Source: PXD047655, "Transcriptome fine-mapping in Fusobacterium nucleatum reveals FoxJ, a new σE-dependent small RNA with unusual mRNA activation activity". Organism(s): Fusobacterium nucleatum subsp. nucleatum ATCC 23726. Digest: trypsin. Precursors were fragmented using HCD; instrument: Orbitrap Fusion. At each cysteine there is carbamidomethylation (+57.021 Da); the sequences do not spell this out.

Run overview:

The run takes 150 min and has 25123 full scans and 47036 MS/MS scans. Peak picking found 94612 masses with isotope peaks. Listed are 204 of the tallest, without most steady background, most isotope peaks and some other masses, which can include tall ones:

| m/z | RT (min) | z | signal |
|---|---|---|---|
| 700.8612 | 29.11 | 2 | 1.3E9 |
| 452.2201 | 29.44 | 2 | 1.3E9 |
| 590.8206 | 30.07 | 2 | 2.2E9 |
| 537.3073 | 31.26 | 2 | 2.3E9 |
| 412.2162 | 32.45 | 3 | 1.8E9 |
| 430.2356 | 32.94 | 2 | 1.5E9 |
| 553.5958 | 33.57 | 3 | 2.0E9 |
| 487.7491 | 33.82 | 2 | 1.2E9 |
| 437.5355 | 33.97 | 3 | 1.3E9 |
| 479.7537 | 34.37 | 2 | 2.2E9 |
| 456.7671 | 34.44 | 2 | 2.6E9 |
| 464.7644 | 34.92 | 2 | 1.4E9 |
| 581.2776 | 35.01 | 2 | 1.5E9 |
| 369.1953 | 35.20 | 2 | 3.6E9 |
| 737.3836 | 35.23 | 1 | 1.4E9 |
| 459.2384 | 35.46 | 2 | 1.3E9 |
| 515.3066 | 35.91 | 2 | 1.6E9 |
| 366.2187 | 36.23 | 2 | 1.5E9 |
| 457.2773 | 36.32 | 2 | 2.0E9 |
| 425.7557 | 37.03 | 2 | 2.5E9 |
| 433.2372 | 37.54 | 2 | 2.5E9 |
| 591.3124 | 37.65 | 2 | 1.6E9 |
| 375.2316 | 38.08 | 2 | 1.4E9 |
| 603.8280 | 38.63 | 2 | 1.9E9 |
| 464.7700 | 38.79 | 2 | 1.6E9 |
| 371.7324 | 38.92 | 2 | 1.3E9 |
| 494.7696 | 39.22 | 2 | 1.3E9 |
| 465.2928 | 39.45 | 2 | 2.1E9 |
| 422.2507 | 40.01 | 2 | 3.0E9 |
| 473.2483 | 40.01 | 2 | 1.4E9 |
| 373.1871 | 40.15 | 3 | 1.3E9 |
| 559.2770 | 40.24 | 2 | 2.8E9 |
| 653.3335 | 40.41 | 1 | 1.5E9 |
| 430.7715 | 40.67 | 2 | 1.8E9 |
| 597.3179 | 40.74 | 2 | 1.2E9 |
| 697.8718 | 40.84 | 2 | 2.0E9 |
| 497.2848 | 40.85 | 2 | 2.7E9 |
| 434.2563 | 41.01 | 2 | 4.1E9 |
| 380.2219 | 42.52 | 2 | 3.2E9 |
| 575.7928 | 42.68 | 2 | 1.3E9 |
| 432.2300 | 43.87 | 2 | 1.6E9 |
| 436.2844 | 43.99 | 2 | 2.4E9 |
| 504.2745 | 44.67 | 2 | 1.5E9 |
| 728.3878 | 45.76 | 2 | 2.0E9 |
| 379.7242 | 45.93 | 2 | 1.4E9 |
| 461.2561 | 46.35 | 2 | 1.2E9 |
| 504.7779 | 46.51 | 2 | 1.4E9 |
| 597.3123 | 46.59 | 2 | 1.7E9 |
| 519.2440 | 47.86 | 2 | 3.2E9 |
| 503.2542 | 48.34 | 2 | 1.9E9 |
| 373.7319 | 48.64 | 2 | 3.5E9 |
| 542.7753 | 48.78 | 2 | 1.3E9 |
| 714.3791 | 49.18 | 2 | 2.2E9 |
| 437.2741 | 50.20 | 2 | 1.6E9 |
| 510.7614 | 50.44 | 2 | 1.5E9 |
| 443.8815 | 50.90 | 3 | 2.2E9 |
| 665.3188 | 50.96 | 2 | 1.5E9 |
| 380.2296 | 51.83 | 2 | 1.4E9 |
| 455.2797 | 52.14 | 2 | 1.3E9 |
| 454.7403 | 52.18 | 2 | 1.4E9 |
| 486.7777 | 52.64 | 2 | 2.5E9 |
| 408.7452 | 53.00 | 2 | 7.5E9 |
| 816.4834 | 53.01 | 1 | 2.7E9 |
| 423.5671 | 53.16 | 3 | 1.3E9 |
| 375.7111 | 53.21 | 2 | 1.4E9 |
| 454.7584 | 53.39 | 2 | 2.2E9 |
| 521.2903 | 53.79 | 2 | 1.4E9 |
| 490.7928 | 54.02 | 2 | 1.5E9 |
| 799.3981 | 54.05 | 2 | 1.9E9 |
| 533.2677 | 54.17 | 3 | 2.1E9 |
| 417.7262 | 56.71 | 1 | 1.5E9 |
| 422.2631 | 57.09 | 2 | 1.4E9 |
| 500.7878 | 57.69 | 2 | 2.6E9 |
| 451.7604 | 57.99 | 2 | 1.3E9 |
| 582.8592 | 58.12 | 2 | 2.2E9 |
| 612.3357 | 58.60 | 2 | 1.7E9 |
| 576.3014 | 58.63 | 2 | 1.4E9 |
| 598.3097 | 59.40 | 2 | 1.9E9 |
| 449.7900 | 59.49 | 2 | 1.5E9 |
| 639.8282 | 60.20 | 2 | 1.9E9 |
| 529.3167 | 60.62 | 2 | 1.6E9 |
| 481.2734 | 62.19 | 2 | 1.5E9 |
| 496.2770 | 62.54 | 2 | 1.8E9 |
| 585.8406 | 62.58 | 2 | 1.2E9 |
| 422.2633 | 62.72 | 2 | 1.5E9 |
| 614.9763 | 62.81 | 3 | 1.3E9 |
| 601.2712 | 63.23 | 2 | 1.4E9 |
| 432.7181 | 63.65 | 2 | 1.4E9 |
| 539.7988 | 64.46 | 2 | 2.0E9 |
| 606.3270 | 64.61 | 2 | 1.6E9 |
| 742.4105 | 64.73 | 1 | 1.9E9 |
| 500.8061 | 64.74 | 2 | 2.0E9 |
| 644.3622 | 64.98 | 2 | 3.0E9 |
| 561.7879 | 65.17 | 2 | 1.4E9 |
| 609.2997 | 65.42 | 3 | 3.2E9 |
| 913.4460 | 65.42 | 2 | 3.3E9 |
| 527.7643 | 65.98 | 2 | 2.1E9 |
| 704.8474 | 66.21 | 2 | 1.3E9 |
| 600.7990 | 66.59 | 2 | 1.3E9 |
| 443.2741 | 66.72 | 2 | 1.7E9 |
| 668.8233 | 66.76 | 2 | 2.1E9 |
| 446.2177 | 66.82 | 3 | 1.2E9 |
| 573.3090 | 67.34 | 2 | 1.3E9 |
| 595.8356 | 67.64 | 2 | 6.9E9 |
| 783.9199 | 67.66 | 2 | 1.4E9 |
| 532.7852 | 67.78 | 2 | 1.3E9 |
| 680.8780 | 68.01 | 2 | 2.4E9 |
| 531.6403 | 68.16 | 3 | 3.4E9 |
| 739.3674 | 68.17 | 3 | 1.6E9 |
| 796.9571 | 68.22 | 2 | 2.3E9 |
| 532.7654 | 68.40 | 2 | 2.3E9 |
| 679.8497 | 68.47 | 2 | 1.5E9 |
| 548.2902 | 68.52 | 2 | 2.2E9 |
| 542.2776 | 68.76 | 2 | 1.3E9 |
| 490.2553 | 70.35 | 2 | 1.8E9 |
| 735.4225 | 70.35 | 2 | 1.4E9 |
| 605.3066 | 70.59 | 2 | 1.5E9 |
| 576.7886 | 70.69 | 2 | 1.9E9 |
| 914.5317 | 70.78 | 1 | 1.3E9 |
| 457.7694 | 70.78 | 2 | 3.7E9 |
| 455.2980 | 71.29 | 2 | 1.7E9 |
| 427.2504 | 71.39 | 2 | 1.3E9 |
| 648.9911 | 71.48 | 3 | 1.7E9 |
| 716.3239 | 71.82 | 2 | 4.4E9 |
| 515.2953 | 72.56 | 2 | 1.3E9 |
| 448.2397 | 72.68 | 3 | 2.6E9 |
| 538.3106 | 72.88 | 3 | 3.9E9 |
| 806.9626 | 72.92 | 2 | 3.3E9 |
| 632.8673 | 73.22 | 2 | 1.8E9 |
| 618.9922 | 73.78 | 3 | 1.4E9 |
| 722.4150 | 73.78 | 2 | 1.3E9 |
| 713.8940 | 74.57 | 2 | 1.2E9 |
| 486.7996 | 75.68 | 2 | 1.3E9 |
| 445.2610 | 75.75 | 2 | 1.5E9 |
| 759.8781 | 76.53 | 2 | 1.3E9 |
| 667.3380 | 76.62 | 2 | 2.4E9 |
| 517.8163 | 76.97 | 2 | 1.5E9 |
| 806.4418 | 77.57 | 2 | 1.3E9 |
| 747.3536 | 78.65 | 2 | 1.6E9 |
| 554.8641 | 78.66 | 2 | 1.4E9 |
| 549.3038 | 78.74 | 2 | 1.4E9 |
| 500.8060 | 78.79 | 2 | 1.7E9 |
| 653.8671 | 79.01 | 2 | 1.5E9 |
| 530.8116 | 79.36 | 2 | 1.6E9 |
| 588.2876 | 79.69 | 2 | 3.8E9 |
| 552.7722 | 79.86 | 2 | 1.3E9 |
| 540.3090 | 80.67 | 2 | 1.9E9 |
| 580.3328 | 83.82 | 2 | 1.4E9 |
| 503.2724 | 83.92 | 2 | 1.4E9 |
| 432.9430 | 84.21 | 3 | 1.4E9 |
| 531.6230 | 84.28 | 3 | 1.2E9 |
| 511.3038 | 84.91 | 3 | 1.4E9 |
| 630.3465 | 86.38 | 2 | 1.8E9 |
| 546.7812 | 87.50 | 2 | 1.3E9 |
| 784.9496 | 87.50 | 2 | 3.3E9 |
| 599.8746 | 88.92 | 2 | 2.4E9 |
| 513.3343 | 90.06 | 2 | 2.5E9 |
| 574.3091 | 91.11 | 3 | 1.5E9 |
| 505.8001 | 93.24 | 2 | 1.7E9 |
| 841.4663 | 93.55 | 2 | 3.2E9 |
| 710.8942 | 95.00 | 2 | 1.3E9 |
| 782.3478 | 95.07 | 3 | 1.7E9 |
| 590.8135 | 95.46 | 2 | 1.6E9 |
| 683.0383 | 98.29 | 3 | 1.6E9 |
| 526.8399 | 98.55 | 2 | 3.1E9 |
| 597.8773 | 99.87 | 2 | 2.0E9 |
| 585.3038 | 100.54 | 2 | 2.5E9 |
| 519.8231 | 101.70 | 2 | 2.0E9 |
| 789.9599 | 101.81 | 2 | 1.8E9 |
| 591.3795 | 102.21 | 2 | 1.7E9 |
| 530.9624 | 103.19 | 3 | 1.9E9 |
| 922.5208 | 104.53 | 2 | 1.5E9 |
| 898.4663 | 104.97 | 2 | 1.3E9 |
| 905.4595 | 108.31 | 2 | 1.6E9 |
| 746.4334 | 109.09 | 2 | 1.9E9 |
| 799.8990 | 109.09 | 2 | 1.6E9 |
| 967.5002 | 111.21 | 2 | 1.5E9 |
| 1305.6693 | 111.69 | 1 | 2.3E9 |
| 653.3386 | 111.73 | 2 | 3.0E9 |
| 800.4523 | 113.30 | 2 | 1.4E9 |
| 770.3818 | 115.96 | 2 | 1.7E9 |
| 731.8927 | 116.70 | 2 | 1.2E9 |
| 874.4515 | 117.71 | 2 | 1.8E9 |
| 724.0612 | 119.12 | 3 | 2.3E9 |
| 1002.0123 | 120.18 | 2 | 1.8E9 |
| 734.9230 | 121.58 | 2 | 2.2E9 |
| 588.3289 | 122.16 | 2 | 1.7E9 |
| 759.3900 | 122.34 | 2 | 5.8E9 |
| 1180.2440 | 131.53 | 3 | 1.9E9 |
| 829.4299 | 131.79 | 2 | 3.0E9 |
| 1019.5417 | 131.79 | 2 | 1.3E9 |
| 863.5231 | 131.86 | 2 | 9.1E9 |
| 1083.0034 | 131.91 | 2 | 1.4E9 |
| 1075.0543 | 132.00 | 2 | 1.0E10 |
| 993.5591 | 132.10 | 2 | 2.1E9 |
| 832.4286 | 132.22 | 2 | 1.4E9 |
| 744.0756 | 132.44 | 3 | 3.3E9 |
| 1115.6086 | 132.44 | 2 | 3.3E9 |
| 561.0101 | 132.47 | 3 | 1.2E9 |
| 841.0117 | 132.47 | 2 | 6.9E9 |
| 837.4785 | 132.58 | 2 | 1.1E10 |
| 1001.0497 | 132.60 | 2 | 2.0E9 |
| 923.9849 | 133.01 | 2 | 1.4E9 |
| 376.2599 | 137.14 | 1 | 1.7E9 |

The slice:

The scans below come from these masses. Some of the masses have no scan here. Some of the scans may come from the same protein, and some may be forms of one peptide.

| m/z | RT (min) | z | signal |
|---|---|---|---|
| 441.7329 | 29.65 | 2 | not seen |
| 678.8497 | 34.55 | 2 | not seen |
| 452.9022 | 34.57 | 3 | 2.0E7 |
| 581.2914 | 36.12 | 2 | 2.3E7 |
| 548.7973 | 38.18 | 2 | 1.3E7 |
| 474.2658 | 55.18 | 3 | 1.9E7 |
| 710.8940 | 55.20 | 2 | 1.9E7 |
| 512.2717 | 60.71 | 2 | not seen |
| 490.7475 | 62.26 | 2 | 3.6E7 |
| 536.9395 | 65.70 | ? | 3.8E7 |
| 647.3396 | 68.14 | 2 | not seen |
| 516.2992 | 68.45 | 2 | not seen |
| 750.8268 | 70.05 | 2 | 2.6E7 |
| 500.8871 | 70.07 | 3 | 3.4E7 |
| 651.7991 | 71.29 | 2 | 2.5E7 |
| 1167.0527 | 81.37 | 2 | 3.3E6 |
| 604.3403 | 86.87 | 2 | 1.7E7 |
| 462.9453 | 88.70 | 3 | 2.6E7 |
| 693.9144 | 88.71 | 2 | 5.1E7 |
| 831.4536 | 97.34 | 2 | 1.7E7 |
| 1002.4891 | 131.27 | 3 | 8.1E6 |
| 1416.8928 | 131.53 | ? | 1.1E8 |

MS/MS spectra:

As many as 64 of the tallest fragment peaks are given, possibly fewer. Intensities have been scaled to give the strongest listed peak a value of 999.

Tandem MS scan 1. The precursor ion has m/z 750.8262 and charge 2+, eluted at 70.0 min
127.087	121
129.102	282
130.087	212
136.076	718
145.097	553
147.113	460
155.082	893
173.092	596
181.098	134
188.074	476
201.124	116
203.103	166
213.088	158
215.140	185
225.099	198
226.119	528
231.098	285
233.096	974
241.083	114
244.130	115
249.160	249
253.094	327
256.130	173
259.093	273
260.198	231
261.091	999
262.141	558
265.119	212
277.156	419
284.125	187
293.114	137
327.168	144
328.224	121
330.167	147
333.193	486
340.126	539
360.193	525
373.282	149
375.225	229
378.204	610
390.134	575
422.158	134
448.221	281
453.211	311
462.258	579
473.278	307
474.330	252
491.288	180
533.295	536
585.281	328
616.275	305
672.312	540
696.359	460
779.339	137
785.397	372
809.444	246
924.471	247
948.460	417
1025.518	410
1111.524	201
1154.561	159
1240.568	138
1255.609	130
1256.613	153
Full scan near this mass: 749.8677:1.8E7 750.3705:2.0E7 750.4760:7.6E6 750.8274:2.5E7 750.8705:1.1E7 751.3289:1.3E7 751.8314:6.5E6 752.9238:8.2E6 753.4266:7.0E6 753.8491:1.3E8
Fragment matches:
- y1, 147.113
- y2, 333.193
- y3, 448.221
- y4, 585.281
- y5, 672.312
- y6, 785.397
- y7, 948.460
- y8, 1111.524
- y9, 1240.568
- b2, 261.091
- b3, 390.134
- y1-18, 129.102
- y1-17, 130.087
- a2, 233.096
- internal SHD, 340.126
- internal EEY, 422.158
- internal LSHD, 453.211
- Y immonium, 136.076
Potential peptides:
1) MEEYYLSHDWK, very strong
Probable co-eluting peptide: ATATETDLYASIDK, 2+, precursor 749.87. Ions: b2 173.092, b3 244.130, y2 262.141, y3 375.225, y4 462.258, y5 533.295, y6 696.359, y7 809.444, y8 924.471, y9 1025.518, y10 1154.561, y11 1255.609

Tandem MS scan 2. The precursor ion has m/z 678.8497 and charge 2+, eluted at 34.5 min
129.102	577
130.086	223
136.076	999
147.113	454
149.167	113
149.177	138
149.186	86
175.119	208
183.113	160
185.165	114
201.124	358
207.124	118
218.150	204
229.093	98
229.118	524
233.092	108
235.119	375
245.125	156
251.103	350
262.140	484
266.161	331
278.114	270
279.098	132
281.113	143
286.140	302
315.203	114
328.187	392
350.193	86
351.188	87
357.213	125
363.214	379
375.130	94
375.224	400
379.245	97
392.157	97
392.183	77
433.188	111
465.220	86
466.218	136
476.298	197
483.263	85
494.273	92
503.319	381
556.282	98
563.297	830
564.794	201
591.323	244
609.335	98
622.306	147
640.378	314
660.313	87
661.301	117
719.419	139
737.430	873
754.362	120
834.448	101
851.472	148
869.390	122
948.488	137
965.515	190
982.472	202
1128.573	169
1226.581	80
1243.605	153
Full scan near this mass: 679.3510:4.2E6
Fragment matches:
- y1, 147.113
- y2, 262.140
- y3, 375.224
- y4, 503.319
- y5, 640.378
- y6, 737.430
- y7, 851.472
- y8, 965.515
- y8^2, 483.263
- y9, 1128.573
- y9^2, 564.794
- y10, 1243.605
- y10^2, 622.306
- b2, 229.118
- b3, 392.183
- b8, 982.472
- y1-18, 129.102
- y1-17, 130.086
- y3-18, 357.213
- y6-18, 719.419
- y7-17, 834.448
- y8-17, 948.488
- y9-17^2, 556.282
- y10-17, 1226.581
- a2, 201.124
- internal PH-28, 207.124
- internal NN, 229.093
- internal PH, 235.119
- internal DY-28, 251.103
- internal HK, 266.161
- internal YN, 278.114
- internal DY, 279.098
- internal PHK, 363.214
- internal HKL, 379.245
- internal YNN, 392.157
- internal PHKL, 476.298
- internal HKLD, 494.273
- internal PHKLD, 591.323
- Y immonium, 136.076
Potential peptides:
1) IDYNNPHKLDK, very strong

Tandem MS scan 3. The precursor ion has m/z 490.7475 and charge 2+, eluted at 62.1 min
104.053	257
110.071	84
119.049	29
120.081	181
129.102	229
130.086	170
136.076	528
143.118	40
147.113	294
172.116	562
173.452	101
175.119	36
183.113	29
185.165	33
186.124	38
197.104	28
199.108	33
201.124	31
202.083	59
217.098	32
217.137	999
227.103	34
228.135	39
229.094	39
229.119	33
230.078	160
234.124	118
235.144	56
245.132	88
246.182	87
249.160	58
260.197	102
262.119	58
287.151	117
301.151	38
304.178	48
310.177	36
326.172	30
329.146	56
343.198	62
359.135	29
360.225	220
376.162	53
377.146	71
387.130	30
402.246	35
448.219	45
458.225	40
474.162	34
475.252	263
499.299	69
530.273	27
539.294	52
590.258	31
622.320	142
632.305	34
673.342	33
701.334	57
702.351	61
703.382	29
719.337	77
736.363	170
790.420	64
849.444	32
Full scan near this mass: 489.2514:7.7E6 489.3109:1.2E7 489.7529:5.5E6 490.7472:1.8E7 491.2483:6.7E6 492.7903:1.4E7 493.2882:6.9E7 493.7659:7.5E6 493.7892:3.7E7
Fragment matches:
- y1, 147.113
- y2, 246.182
- y3, 360.225
- y4, 475.252
- y5, 622.320
- y6, 736.363
- y7, 849.444
- b2, 245.132
- y1-18, 129.102
- y1-17, 130.086
- y3-17, 343.198
- y4-17, 458.225
- y6-17, 719.337
- a2, 217.137
- internal N[Deamidated]N-28, 202.083
- internal IN, 228.135
- internal N[Deamidated]N, 230.078
- internal NF-28, 234.124
- internal NF, 262.119
- internal N[Deamidated]NV, 329.146
- internal NFN[Deamidated], 377.146
- M immonium, 104.053
- F immonium, 120.081
Potential peptides:
1) MINFN[Deamidated]NVK, very strong

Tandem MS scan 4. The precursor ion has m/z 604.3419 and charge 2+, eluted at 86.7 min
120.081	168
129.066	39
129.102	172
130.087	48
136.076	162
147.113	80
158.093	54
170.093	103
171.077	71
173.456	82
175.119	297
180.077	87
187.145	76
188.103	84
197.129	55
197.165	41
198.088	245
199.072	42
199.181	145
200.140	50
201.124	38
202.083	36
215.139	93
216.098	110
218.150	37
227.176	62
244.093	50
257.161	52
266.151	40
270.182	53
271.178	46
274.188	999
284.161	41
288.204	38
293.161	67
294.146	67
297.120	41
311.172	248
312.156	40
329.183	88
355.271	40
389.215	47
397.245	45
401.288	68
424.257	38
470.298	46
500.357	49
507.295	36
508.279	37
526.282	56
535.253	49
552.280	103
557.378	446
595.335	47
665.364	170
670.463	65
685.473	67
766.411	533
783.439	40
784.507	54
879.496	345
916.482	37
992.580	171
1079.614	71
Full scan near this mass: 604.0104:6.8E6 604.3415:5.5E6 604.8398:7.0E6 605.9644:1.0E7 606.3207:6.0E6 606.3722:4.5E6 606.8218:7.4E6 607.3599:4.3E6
Fragment matches:
- y1, 175.119
- y2, 274.188
- y3, 389.215
- y4, 552.280
- y5, 665.364
- y6, 766.411
- y7, 879.496
- y8, 992.580
- y9, 1079.614
- b2, 216.098
- b3, 329.183
- y1-17, 158.093
- y2-17, 257.161
- y4-17, 535.253
- b2-18, 198.088
- b2-17, 199.072
- b3-18, 311.172
- b3-17, 312.156
- b4-18, 424.257
- b8-18, 916.482
- a2, 188.103
- precursor-18^2, 595.335
- internal IT-28, 187.145
- internal IT-18, 197.129
- internal II-28, 199.181
- internal SI, 201.124
- internal IT, 215.139
- internal II, 227.176
- Y immonium, 136.076
Potential peptides:
1) QSIITLYDVR, strong
Probable co-eluting peptide: KLLDQGQAGDNIGVLLR, 3+, precursor 604.01. Ions: y2 288.204, b3 355.271, y3 401.288, b4 470.298, y4 500.357, y5 557.378, y6 670.463, b7 783.439, y7 784.507

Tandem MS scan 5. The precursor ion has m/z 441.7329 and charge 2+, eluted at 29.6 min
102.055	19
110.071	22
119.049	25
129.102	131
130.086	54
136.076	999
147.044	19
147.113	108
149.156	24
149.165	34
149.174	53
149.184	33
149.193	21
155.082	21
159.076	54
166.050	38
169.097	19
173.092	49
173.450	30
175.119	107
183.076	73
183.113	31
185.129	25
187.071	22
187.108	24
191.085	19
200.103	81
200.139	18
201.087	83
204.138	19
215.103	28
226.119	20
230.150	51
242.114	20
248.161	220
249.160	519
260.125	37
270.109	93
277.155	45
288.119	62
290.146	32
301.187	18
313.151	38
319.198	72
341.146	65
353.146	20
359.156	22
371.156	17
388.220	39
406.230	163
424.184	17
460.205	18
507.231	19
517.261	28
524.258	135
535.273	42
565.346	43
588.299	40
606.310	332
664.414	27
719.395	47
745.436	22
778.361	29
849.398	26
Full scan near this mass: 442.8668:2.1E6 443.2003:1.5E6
Fragment matches:
- y1, 147.113
- y2, 248.161
- y3, 319.198
- y4, 406.230
- y5, 535.273
- y6, 606.310
- y7, 719.395
- b2, 277.155
- y1-18, 129.102
- y1-17, 130.086
- y2-18, 230.150
- y3-18, 301.187
- y4-18, 388.220
- y5-18, 517.261
- y6-18, 588.299
- a2, 249.160
- internal AT-18, 155.082
- internal SA, 159.076
- internal AT, 173.092
- internal AE-18, 183.076
- internal IA, 185.129
- internal AE, 201.087
- internal SAT-18, 242.114
- internal SAT, 260.125
- internal AES-18, 270.109
- internal AES, 288.119
- internal AESA, 359.156
- E immonium, 102.055
- Y immonium, 136.076
Potential peptides:
1) YIAESATK, very strong

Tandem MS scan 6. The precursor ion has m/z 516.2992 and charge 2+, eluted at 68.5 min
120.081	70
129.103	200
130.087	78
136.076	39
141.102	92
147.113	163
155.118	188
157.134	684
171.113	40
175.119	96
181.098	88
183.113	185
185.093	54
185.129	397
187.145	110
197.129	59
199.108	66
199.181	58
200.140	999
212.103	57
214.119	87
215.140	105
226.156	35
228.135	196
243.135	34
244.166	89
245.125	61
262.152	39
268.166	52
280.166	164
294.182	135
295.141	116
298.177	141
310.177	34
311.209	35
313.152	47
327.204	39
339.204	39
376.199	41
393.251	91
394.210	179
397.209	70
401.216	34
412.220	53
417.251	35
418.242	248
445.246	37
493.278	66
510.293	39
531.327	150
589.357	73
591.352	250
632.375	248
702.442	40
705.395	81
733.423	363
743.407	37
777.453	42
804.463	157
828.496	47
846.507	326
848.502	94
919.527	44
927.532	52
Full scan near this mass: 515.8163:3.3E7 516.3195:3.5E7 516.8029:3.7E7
Fragment matches:
- y1, 147.113
- y2, 294.182
- y3, 393.251
- y5, 591.352
- y6, 705.395
- y7, 804.463
- b2, 228.135
- b3, 327.204
- y1-18, 129.103
- y1-17, 130.087
- b3-17, 310.177
- a2, 200.140
- internal PTV-18, 280.166
- internal NPT-18, 295.141
- internal PTV, 298.177
- internal NPT, 313.152
- internal VNPT, 412.220
- internal PTVF, 445.246
- F immonium, 120.081
Potential peptides:
1) NIVNPTVFK, very strong
Probable co-eluting peptide: AILTTIGVSR, 2+, precursor 515.82. Ions: y1 175.119, b2 185.129, y2 262.152, y4 418.242, y5 531.327, y6 632.375, y7 733.423, y8 846.507

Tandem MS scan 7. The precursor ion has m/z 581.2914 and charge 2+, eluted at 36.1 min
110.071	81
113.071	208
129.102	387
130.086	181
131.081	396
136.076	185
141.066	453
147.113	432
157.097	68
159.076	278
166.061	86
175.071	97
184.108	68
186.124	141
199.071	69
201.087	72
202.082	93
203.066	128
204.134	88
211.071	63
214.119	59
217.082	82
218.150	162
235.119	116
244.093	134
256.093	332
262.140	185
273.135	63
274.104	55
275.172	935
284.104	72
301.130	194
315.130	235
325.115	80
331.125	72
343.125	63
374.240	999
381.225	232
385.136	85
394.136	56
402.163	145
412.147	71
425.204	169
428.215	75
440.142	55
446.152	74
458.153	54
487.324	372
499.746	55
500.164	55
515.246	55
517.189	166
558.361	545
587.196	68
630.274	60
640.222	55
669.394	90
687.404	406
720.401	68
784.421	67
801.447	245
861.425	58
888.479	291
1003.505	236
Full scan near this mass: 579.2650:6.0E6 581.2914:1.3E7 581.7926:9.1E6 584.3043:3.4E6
Fragment matches:
- y1, 147.113
- y2, 218.150
- y3, 275.172
- y4, 374.240
- y5, 487.324
- y6, 558.361
- y7, 687.404
- y8, 801.447
- y9, 888.479
- y10, 1003.505
- b2, 159.076
- b3, 274.104
- y1-18, 129.102
- y1-17, 130.086
- y7-18, 669.394
- y8-17, 784.421
- b2-18, 141.066
- b3-18, 256.093
- b4-18, 343.125
- b5-17, 458.153
- b6-17, 587.196
- a2, 131.081
- internal VG, 157.097
- internal DS-28, 175.071
- internal TD-18, 199.071
- internal EA, 201.087
- internal SN, 202.082
- internal DS, 203.066
- internal TD, 217.082
- internal NE, 244.093
- internal NEA, 315.130
- internal SNE, 331.125
- internal SNEA, 402.163
- internal NEAI, 428.215
- internal DSNE, 446.152
Potential peptides:
1) GTDSNEAIVGAK, very strong

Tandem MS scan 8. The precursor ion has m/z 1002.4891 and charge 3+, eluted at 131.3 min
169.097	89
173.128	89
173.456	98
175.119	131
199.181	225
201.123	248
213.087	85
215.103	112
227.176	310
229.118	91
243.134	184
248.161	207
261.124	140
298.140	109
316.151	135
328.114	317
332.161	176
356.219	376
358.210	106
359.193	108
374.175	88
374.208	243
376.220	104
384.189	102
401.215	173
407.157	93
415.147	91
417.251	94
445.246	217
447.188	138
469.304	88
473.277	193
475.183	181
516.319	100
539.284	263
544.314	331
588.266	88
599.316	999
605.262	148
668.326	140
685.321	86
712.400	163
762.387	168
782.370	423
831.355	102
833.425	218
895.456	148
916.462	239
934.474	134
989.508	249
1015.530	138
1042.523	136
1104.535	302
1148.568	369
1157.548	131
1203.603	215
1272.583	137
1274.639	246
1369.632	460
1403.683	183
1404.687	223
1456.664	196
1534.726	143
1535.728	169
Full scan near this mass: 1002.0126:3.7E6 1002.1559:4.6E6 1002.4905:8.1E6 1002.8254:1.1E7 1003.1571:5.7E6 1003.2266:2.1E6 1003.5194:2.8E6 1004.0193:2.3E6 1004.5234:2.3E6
Fragment matches:
- y2, 248.161
- y3, 376.220
- y4, 539.284
- y5, 668.326
- y6, 782.370
- y7, 895.456
- y8, 1042.523
- y9, 1157.548
- y10, 1272.583
- y11, 1369.632
- y11^2, 685.321
- y12, 1456.664
- b2, 169.097
- b3, 332.161
- b4, 445.246
- b5, 544.314
- b7, 762.387
- b8, 833.425
- b9, 934.474
- b11, 1148.568
- y3-18, 358.210
- y3-17, 359.193
- b9-18, 916.462
- b10-18, 1015.530
- a4, 417.251
- a5, 516.319
- internal TVD-18, 298.140
- internal TVD, 316.151
- internal PDD, 328.114
- internal PYL, 374.208
- internal NEY, 407.157
- internal SPDD, 415.147
- internal PYLV, 473.277
- internal PDDF, 475.183
- internal PDDFI, 588.266
Potential peptides:
1) APYLVSMATVDLSSLSPDDFINEYQTK with an M+1 precursor, very strong

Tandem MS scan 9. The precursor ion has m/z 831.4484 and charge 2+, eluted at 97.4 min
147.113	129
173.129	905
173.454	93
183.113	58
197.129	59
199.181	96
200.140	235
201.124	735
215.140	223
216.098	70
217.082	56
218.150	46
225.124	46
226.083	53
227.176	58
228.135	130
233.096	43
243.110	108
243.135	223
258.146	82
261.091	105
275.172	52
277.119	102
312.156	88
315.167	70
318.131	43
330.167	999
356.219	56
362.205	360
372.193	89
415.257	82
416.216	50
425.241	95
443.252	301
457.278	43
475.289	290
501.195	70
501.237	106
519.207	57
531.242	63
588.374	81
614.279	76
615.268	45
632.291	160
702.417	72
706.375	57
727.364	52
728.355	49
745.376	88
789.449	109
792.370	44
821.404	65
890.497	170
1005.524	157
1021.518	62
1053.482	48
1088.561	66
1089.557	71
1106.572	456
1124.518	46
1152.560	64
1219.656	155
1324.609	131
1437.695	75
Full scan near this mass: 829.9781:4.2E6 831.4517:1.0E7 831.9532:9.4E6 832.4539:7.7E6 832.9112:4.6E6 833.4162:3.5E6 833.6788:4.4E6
Fragment matches:
- y1, 147.113
- y2, 275.172
- y3, 362.205
- y4, 475.289
- y5, 588.374
- y6, 702.417
- y7, 789.449
- y8, 890.497
- y9, 1005.524
- y10, 1106.572
- y11, 1219.656
- b2, 201.124
- b3, 330.167
- b4, 443.252
- y2-17, 258.146
- y4-18, 457.278
- y10-18, 1088.561
- b2-18, 183.113
- b3-18, 312.156
- b4-18, 425.241
- a2, 173.129
- a4, 415.257
- internal IT-18, 197.129
- internal LI-28, 199.181
- internal NI-28, 200.140
- internal IT, 215.140
- internal SQ, 216.098
- internal TD, 217.082
- internal IE-18, 225.124
- internal LI, 227.176
- internal NI, 228.135
- internal IE, 243.135
- internal SNI, 315.167
- internal TDT, 318.131
- internal IEL, 356.219
- internal TSNI, 416.216
- y10-18+i, 1089.557
Potential peptides:
1) SIELITDTSNILSQK, very strong

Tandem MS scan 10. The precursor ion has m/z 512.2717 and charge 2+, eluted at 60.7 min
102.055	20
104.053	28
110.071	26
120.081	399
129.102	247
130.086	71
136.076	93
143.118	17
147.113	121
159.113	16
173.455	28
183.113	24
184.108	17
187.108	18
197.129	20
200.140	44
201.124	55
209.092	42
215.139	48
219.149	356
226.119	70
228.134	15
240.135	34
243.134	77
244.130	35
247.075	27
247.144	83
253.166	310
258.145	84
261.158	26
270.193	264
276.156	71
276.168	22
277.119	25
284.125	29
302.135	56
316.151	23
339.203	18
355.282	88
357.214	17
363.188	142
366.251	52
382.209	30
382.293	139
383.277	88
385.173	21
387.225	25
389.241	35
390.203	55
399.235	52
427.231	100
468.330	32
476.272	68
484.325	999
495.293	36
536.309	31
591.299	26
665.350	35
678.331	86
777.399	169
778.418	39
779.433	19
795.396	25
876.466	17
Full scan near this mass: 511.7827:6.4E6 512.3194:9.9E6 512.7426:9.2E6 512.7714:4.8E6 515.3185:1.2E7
Fragment matches:
- y1, 147.113
- y2, 276.156
- y3, 363.188
- y4, 476.272
- y5, 591.299
- y6, 678.331
- y7, 777.399
- y8, 876.466
- b2, 247.144
- y1-18, 129.102
- y1-17, 130.086
- y2-18, 258.145
- a2, 219.149
- internal VSD-18, 284.125
- internal VSD, 302.135
- internal SDI, 316.151
- E immonium, 102.055
- F immonium, 120.081
Potential peptides:
1) FVVSDISEK, very strong
Probable co-eluting peptide: DKIEFLEK, 2+, precursor 511.28. Ions: b2 244.130, b3 357.214, y3 389.241, y4 536.309, y5 665.350

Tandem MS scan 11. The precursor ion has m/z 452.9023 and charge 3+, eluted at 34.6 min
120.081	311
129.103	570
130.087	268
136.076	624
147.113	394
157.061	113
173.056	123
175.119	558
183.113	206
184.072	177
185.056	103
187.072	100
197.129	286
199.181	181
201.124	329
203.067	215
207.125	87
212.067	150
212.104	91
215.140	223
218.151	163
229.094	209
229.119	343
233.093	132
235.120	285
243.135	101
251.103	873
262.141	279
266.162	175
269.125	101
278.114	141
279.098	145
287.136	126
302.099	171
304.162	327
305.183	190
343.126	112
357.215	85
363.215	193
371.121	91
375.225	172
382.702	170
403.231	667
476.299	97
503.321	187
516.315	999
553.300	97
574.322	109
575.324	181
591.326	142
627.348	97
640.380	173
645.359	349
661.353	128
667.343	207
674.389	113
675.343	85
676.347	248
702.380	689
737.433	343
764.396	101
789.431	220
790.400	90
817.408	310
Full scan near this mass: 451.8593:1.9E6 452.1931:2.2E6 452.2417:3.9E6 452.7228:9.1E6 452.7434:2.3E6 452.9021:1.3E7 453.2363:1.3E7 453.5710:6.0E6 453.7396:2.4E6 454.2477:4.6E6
The same neutral mass as scan 2, at another charge and at about the same time. Recurring here: that scan's b2, y1, y2, y3, y4, y5 and y6.
Fragment matches:
- y1, 147.113
- y2, 262.141
- y3, 375.225
- y4, 503.321
- y5, 640.380
- y6, 737.433
- b2, 229.119
- y1-18, 129.103
- y1-17, 130.087
- y3-18, 357.215
- a2, 201.124
- internal PHK, 363.215
- internal PHKL, 476.299
- internal PHKLD, 591.326
- Y immonium, 136.076
Potential peptides:
1) IDYNNPHKLDK, very strong

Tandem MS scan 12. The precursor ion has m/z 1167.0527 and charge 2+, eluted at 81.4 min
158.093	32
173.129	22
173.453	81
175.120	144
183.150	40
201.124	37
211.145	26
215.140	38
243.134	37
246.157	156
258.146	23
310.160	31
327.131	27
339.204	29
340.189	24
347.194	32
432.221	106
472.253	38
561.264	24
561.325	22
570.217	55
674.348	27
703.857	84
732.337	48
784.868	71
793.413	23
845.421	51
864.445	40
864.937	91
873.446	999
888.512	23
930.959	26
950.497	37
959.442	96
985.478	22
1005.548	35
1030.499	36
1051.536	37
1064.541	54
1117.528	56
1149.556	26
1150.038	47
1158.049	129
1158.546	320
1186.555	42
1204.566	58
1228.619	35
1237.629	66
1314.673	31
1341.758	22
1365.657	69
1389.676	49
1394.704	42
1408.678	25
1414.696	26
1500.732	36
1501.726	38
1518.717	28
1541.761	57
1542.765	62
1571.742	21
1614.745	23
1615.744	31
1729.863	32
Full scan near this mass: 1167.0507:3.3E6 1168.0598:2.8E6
Fragment matches:
- y1, 175.120
- y2, 246.157
- y4, 432.221
- y5, 561.264
- y6, 674.348
- y8, 950.497
- y9, 1064.541
- y12^2, 703.857
- y15^2, 873.446
- y16^2, 930.959
- y1-17, 158.093
- y12-17, 1389.676
- y13-17, 1518.717
- y15-18^2, 864.445
- y15-17^2, 864.937
- b3-17, 327.131
- b5-18, 570.217
- precursor-18^2, 1158.049
- precursor-17^2, 1158.546
- internal PL-28, 183.150
- internal PL, 211.145
- internal LE-28, 215.140
- internal LE, 243.134
- internal PLE, 340.189
Potential peptides:
1) QNTEDPLEGERNYLLEGEAR, very strong

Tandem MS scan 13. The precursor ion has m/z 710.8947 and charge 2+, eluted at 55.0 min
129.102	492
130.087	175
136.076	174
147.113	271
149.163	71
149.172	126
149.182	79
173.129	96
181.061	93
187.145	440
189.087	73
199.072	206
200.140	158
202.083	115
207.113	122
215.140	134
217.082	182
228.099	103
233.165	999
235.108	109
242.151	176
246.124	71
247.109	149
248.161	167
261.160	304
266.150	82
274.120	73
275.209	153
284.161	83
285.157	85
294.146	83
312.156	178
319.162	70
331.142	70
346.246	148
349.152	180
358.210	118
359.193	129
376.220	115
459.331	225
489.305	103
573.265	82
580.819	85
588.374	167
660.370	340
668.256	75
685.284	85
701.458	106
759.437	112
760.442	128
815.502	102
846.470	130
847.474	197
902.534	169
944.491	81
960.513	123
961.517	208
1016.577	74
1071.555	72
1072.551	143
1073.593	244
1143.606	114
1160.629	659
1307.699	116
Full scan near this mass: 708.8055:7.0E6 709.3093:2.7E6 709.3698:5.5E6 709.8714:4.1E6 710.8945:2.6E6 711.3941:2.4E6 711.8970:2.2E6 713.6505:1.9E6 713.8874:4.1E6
Fragment matches:
- y1, 147.113
- y2, 275.209
- y3, 346.246
- y4, 459.331
- y5, 588.374
- y6, 701.458
- y7, 815.502
- y8, 902.534
- y9, 1016.577
- y10, 1073.593
- y11, 1160.629
- y11^2, 580.819
- y12, 1307.699
- b2, 261.160
- y1-18, 129.102
- y1-17, 130.087
- y11-17, 1143.606
- a2, 233.165
Potential peptides:
1) IFSGNSNLELAKK, very strong
Probable co-eluting peptide: ESIQNSVGNLQTK, 2+, precursor 709.37. Ions: b2 217.082, y2 248.161, y3 376.220, y4 489.305, y6 660.370, y7 759.437, y8 846.470, y9 960.513

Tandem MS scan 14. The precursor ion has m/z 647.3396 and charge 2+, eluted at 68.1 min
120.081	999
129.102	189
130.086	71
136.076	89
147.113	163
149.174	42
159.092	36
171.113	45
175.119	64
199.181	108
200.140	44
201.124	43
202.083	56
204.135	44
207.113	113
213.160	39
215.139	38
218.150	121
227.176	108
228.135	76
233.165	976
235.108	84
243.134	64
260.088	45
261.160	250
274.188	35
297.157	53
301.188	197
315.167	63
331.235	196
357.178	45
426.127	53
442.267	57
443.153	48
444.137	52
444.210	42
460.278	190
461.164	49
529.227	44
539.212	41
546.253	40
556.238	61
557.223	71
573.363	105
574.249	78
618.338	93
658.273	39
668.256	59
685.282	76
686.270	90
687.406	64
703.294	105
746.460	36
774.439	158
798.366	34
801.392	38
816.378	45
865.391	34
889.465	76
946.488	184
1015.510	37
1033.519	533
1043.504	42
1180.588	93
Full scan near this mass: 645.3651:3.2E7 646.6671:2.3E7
Compared with scan 13, the neutral mass is about 127.11 Da lighter. Shared peaks include that scan's b2 and y1. Shifted by that mass: scan 13's y9 to 889.465 (y8 here), y10 to 946.488 (y9 here), y11 to 1033.519 (y10 here), y12 to 1180.588 (y11 here).
Fragment matches:
- y1, 147.113
- y2, 218.150
- y3, 331.235
- y4, 460.278
- y5, 573.363
- y6, 687.406
- y7, 774.439
- y8, 889.465
- y9, 946.488
- y10, 1033.519
- y11, 1180.588
- b2, 261.160
- y1-18, 129.102
- y1-17, 130.086
- y2-18, 200.140
- y2-17, 201.124
- y4-18, 442.267
- y10-18, 1015.510
- a2, 233.165
- internal SN, 202.083
- internal FS-28, 207.113
- internal LE-28, 215.139
- internal NL, 228.135
- internal FS, 235.108
- internal LE, 243.134
- internal SGN[Deamidated], 260.088
- internal SNL-18, 297.157
- internal SNL, 315.167
- internal NLE, 357.178
- internal SNLE, 444.210
- F immonium, 120.081
Potential peptides:
1) IFSGN[Deamidated]SNLELAK, very strong

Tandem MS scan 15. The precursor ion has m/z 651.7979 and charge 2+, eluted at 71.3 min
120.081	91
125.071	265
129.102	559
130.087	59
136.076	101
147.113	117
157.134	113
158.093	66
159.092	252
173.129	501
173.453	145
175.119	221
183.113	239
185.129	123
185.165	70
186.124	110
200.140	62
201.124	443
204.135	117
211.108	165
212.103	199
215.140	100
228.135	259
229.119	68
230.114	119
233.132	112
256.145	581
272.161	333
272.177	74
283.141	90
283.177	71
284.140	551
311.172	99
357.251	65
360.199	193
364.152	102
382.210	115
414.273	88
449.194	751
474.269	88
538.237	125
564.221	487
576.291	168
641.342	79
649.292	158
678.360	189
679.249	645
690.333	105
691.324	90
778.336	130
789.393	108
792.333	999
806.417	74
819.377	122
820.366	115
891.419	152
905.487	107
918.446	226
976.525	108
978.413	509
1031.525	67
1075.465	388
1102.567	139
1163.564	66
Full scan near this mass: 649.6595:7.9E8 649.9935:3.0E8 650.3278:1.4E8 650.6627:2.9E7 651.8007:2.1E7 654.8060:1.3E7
Fragment matches:
- y1, 175.119
- y4, 449.194
- y5, 564.221
- y6, 679.249
- y7, 792.333
- y8, 978.413
- y9, 1075.465
- y9^2, 538.237
- b2, 228.135
- y1-17, 158.093
- b2-17, 211.108
- a2, 200.140
- W immonium, 159.092
Potential peptides:
1) LNPWLDDGCGR, very strong

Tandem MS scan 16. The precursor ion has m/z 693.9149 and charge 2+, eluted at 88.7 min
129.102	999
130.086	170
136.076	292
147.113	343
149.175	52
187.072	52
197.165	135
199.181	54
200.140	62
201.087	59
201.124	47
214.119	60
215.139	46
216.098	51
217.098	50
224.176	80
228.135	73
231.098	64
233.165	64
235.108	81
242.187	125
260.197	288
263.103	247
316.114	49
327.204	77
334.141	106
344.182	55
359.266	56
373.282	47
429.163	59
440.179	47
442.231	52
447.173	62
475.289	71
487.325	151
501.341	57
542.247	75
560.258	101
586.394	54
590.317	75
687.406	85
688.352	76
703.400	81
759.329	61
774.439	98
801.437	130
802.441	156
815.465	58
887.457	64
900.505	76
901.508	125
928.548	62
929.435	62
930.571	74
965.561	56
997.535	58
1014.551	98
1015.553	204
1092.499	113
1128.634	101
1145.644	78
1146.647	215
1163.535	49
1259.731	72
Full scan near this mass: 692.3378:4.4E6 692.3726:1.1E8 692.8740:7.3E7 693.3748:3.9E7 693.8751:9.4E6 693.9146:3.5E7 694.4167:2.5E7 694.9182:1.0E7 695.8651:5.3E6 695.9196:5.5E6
Fragment matches:
- y1, 147.113
- y2, 260.197
- y3, 373.282
- y4, 487.325
- y5, 586.394
- y10, 1145.644
- b2, 242.187
- b6, 688.352
- b7, 801.437
- b8, 900.505
- b9, 1014.551
- y1-18, 129.102
- y1-17, 130.086
- b2-18, 224.176
- internal LVN, 327.204
- internal TEL, 344.182
- internal SETE, 447.173
Potential peptides:
1) KLSETELVNILK, very strong

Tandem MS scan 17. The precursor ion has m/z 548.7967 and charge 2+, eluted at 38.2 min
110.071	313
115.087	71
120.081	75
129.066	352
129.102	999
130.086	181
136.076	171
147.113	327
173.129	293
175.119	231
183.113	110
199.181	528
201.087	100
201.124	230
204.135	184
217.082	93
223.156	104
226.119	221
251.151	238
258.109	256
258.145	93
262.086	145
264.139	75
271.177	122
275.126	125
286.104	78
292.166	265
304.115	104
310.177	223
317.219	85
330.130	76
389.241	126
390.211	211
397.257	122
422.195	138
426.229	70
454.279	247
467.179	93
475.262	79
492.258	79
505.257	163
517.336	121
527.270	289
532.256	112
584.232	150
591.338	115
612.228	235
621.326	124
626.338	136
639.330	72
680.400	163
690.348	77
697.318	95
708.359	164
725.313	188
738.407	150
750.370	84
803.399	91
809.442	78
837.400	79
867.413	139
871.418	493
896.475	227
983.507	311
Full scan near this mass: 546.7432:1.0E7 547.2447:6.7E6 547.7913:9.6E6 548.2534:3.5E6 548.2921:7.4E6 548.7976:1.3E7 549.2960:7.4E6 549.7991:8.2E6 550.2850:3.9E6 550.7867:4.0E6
Fragment matches:
- y1, 147.113
- y3, 389.241
- y4, 517.336
- y5, 680.400
- y6, 809.442
- y7, 896.475
- y8, 983.507
- y8^2, 492.258
- b2, 201.124
- b6, 708.359
- y1-18, 129.102
- y1-17, 130.086
- y2-18, 258.145
- b2-18, 183.113
- b6-18, 690.348
- a2, 173.129
- internal SSE-18, 286.104
- internal SSE, 304.115
- internal SSEY, 467.179
- Y immonium, 136.076
Potential peptides:
1) ISSEYKIEK, very strong

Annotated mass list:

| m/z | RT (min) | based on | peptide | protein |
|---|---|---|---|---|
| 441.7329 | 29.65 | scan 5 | YIAESATK | Peptidase S8/S53 domain-containing protein (D5RFJ8) |
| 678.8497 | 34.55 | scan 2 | IDYNNPHKLDK | Lipoprotein (D5RAZ9) |
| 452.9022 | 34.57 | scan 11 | IDYNNPHKLDK | Lipoprotein (D5RAZ9) |
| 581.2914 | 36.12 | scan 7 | GTDSNEAIVGAK | Peptidase S8/S53 domain-containing protein (D5RFJ8) |
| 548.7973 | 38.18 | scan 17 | ISSEYKIEK | Lipoprotein (D5RAZ9) |
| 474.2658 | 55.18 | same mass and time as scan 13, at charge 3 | IFSGNSNLELAKK | prs |
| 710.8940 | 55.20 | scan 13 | IFSGNSNLELAKK | prs |
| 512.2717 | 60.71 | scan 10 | FVVSDISEK | Peptidase S8/S53 domain-containing protein (D5RFJ8) |
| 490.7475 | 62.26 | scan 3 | MINFN[Deamidated]NVK | prs |
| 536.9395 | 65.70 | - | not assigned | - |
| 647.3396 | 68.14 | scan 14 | IFSGN[Deamidated]SNLELAK | prs |
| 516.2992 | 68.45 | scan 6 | NIVNPTVFK | Peptidase S8/S53 domain-containing protein (D5RFJ8) |
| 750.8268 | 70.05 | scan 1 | MEEYYLSHDWK | Lipoprotein (D5RAZ9) |
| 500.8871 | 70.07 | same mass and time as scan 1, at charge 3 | MEEYYLSHDWK | Lipoprotein (D5RAZ9) |
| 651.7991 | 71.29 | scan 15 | LNPWLDDGCGR | Peptidase S8/S53 domain-containing protein (D5RFJ8) |
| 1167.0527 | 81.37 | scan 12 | QNTEDPLEGERNYLLEGEAR | Peptidase S8/S53 domain-containing protein (D5RFJ8) |
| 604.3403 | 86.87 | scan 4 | QSIITLYDVR | Peptidase S8/S53 domain-containing protein (D5RFJ8) |
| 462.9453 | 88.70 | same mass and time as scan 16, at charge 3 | KLSETELVNILK | Lipoprotein (D5RAZ9) |
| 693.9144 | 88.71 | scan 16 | KLSETELVNILK | Lipoprotein (D5RAZ9) |
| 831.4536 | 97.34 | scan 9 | SIELITDTSNILSQK | Peptidase S8/S53 domain-containing protein (D5RFJ8) |
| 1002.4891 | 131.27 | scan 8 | APYLVSMATVDLSSLSPDDFINEYQTK with an M+1 precursor | Peptidase S8/S53 domain-containing protein (D5RFJ8) |
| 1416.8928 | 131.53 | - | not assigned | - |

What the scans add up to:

- Scans 1, 2, 11, 16 and 17: 4 peptides of Lipoprotein (HMPREF0397_0384, D5RAZ9). These scans cover residues 34-42, 72-93 and 139-150 of its 158 residues.
- Scans 3, 13 and 14: 3 peptides of Ribose-phosphate pyrophosphokinase (prs, Q8RHM2). These scans cover residues 1-21 of its 316 residues.
- Scans 4, 5, 6, 7, 8, 9, 10, 12 and 15: 9 peptides of Peptidase S8/S53 domain-containing protein (HMPREF0397_1983, D5RFJ8). These scans cover residues 83-94, 116-130, 144-152, 185-194, 233-259, 322-332, 550-558, 623-642 and 653-660 of its 744 residues.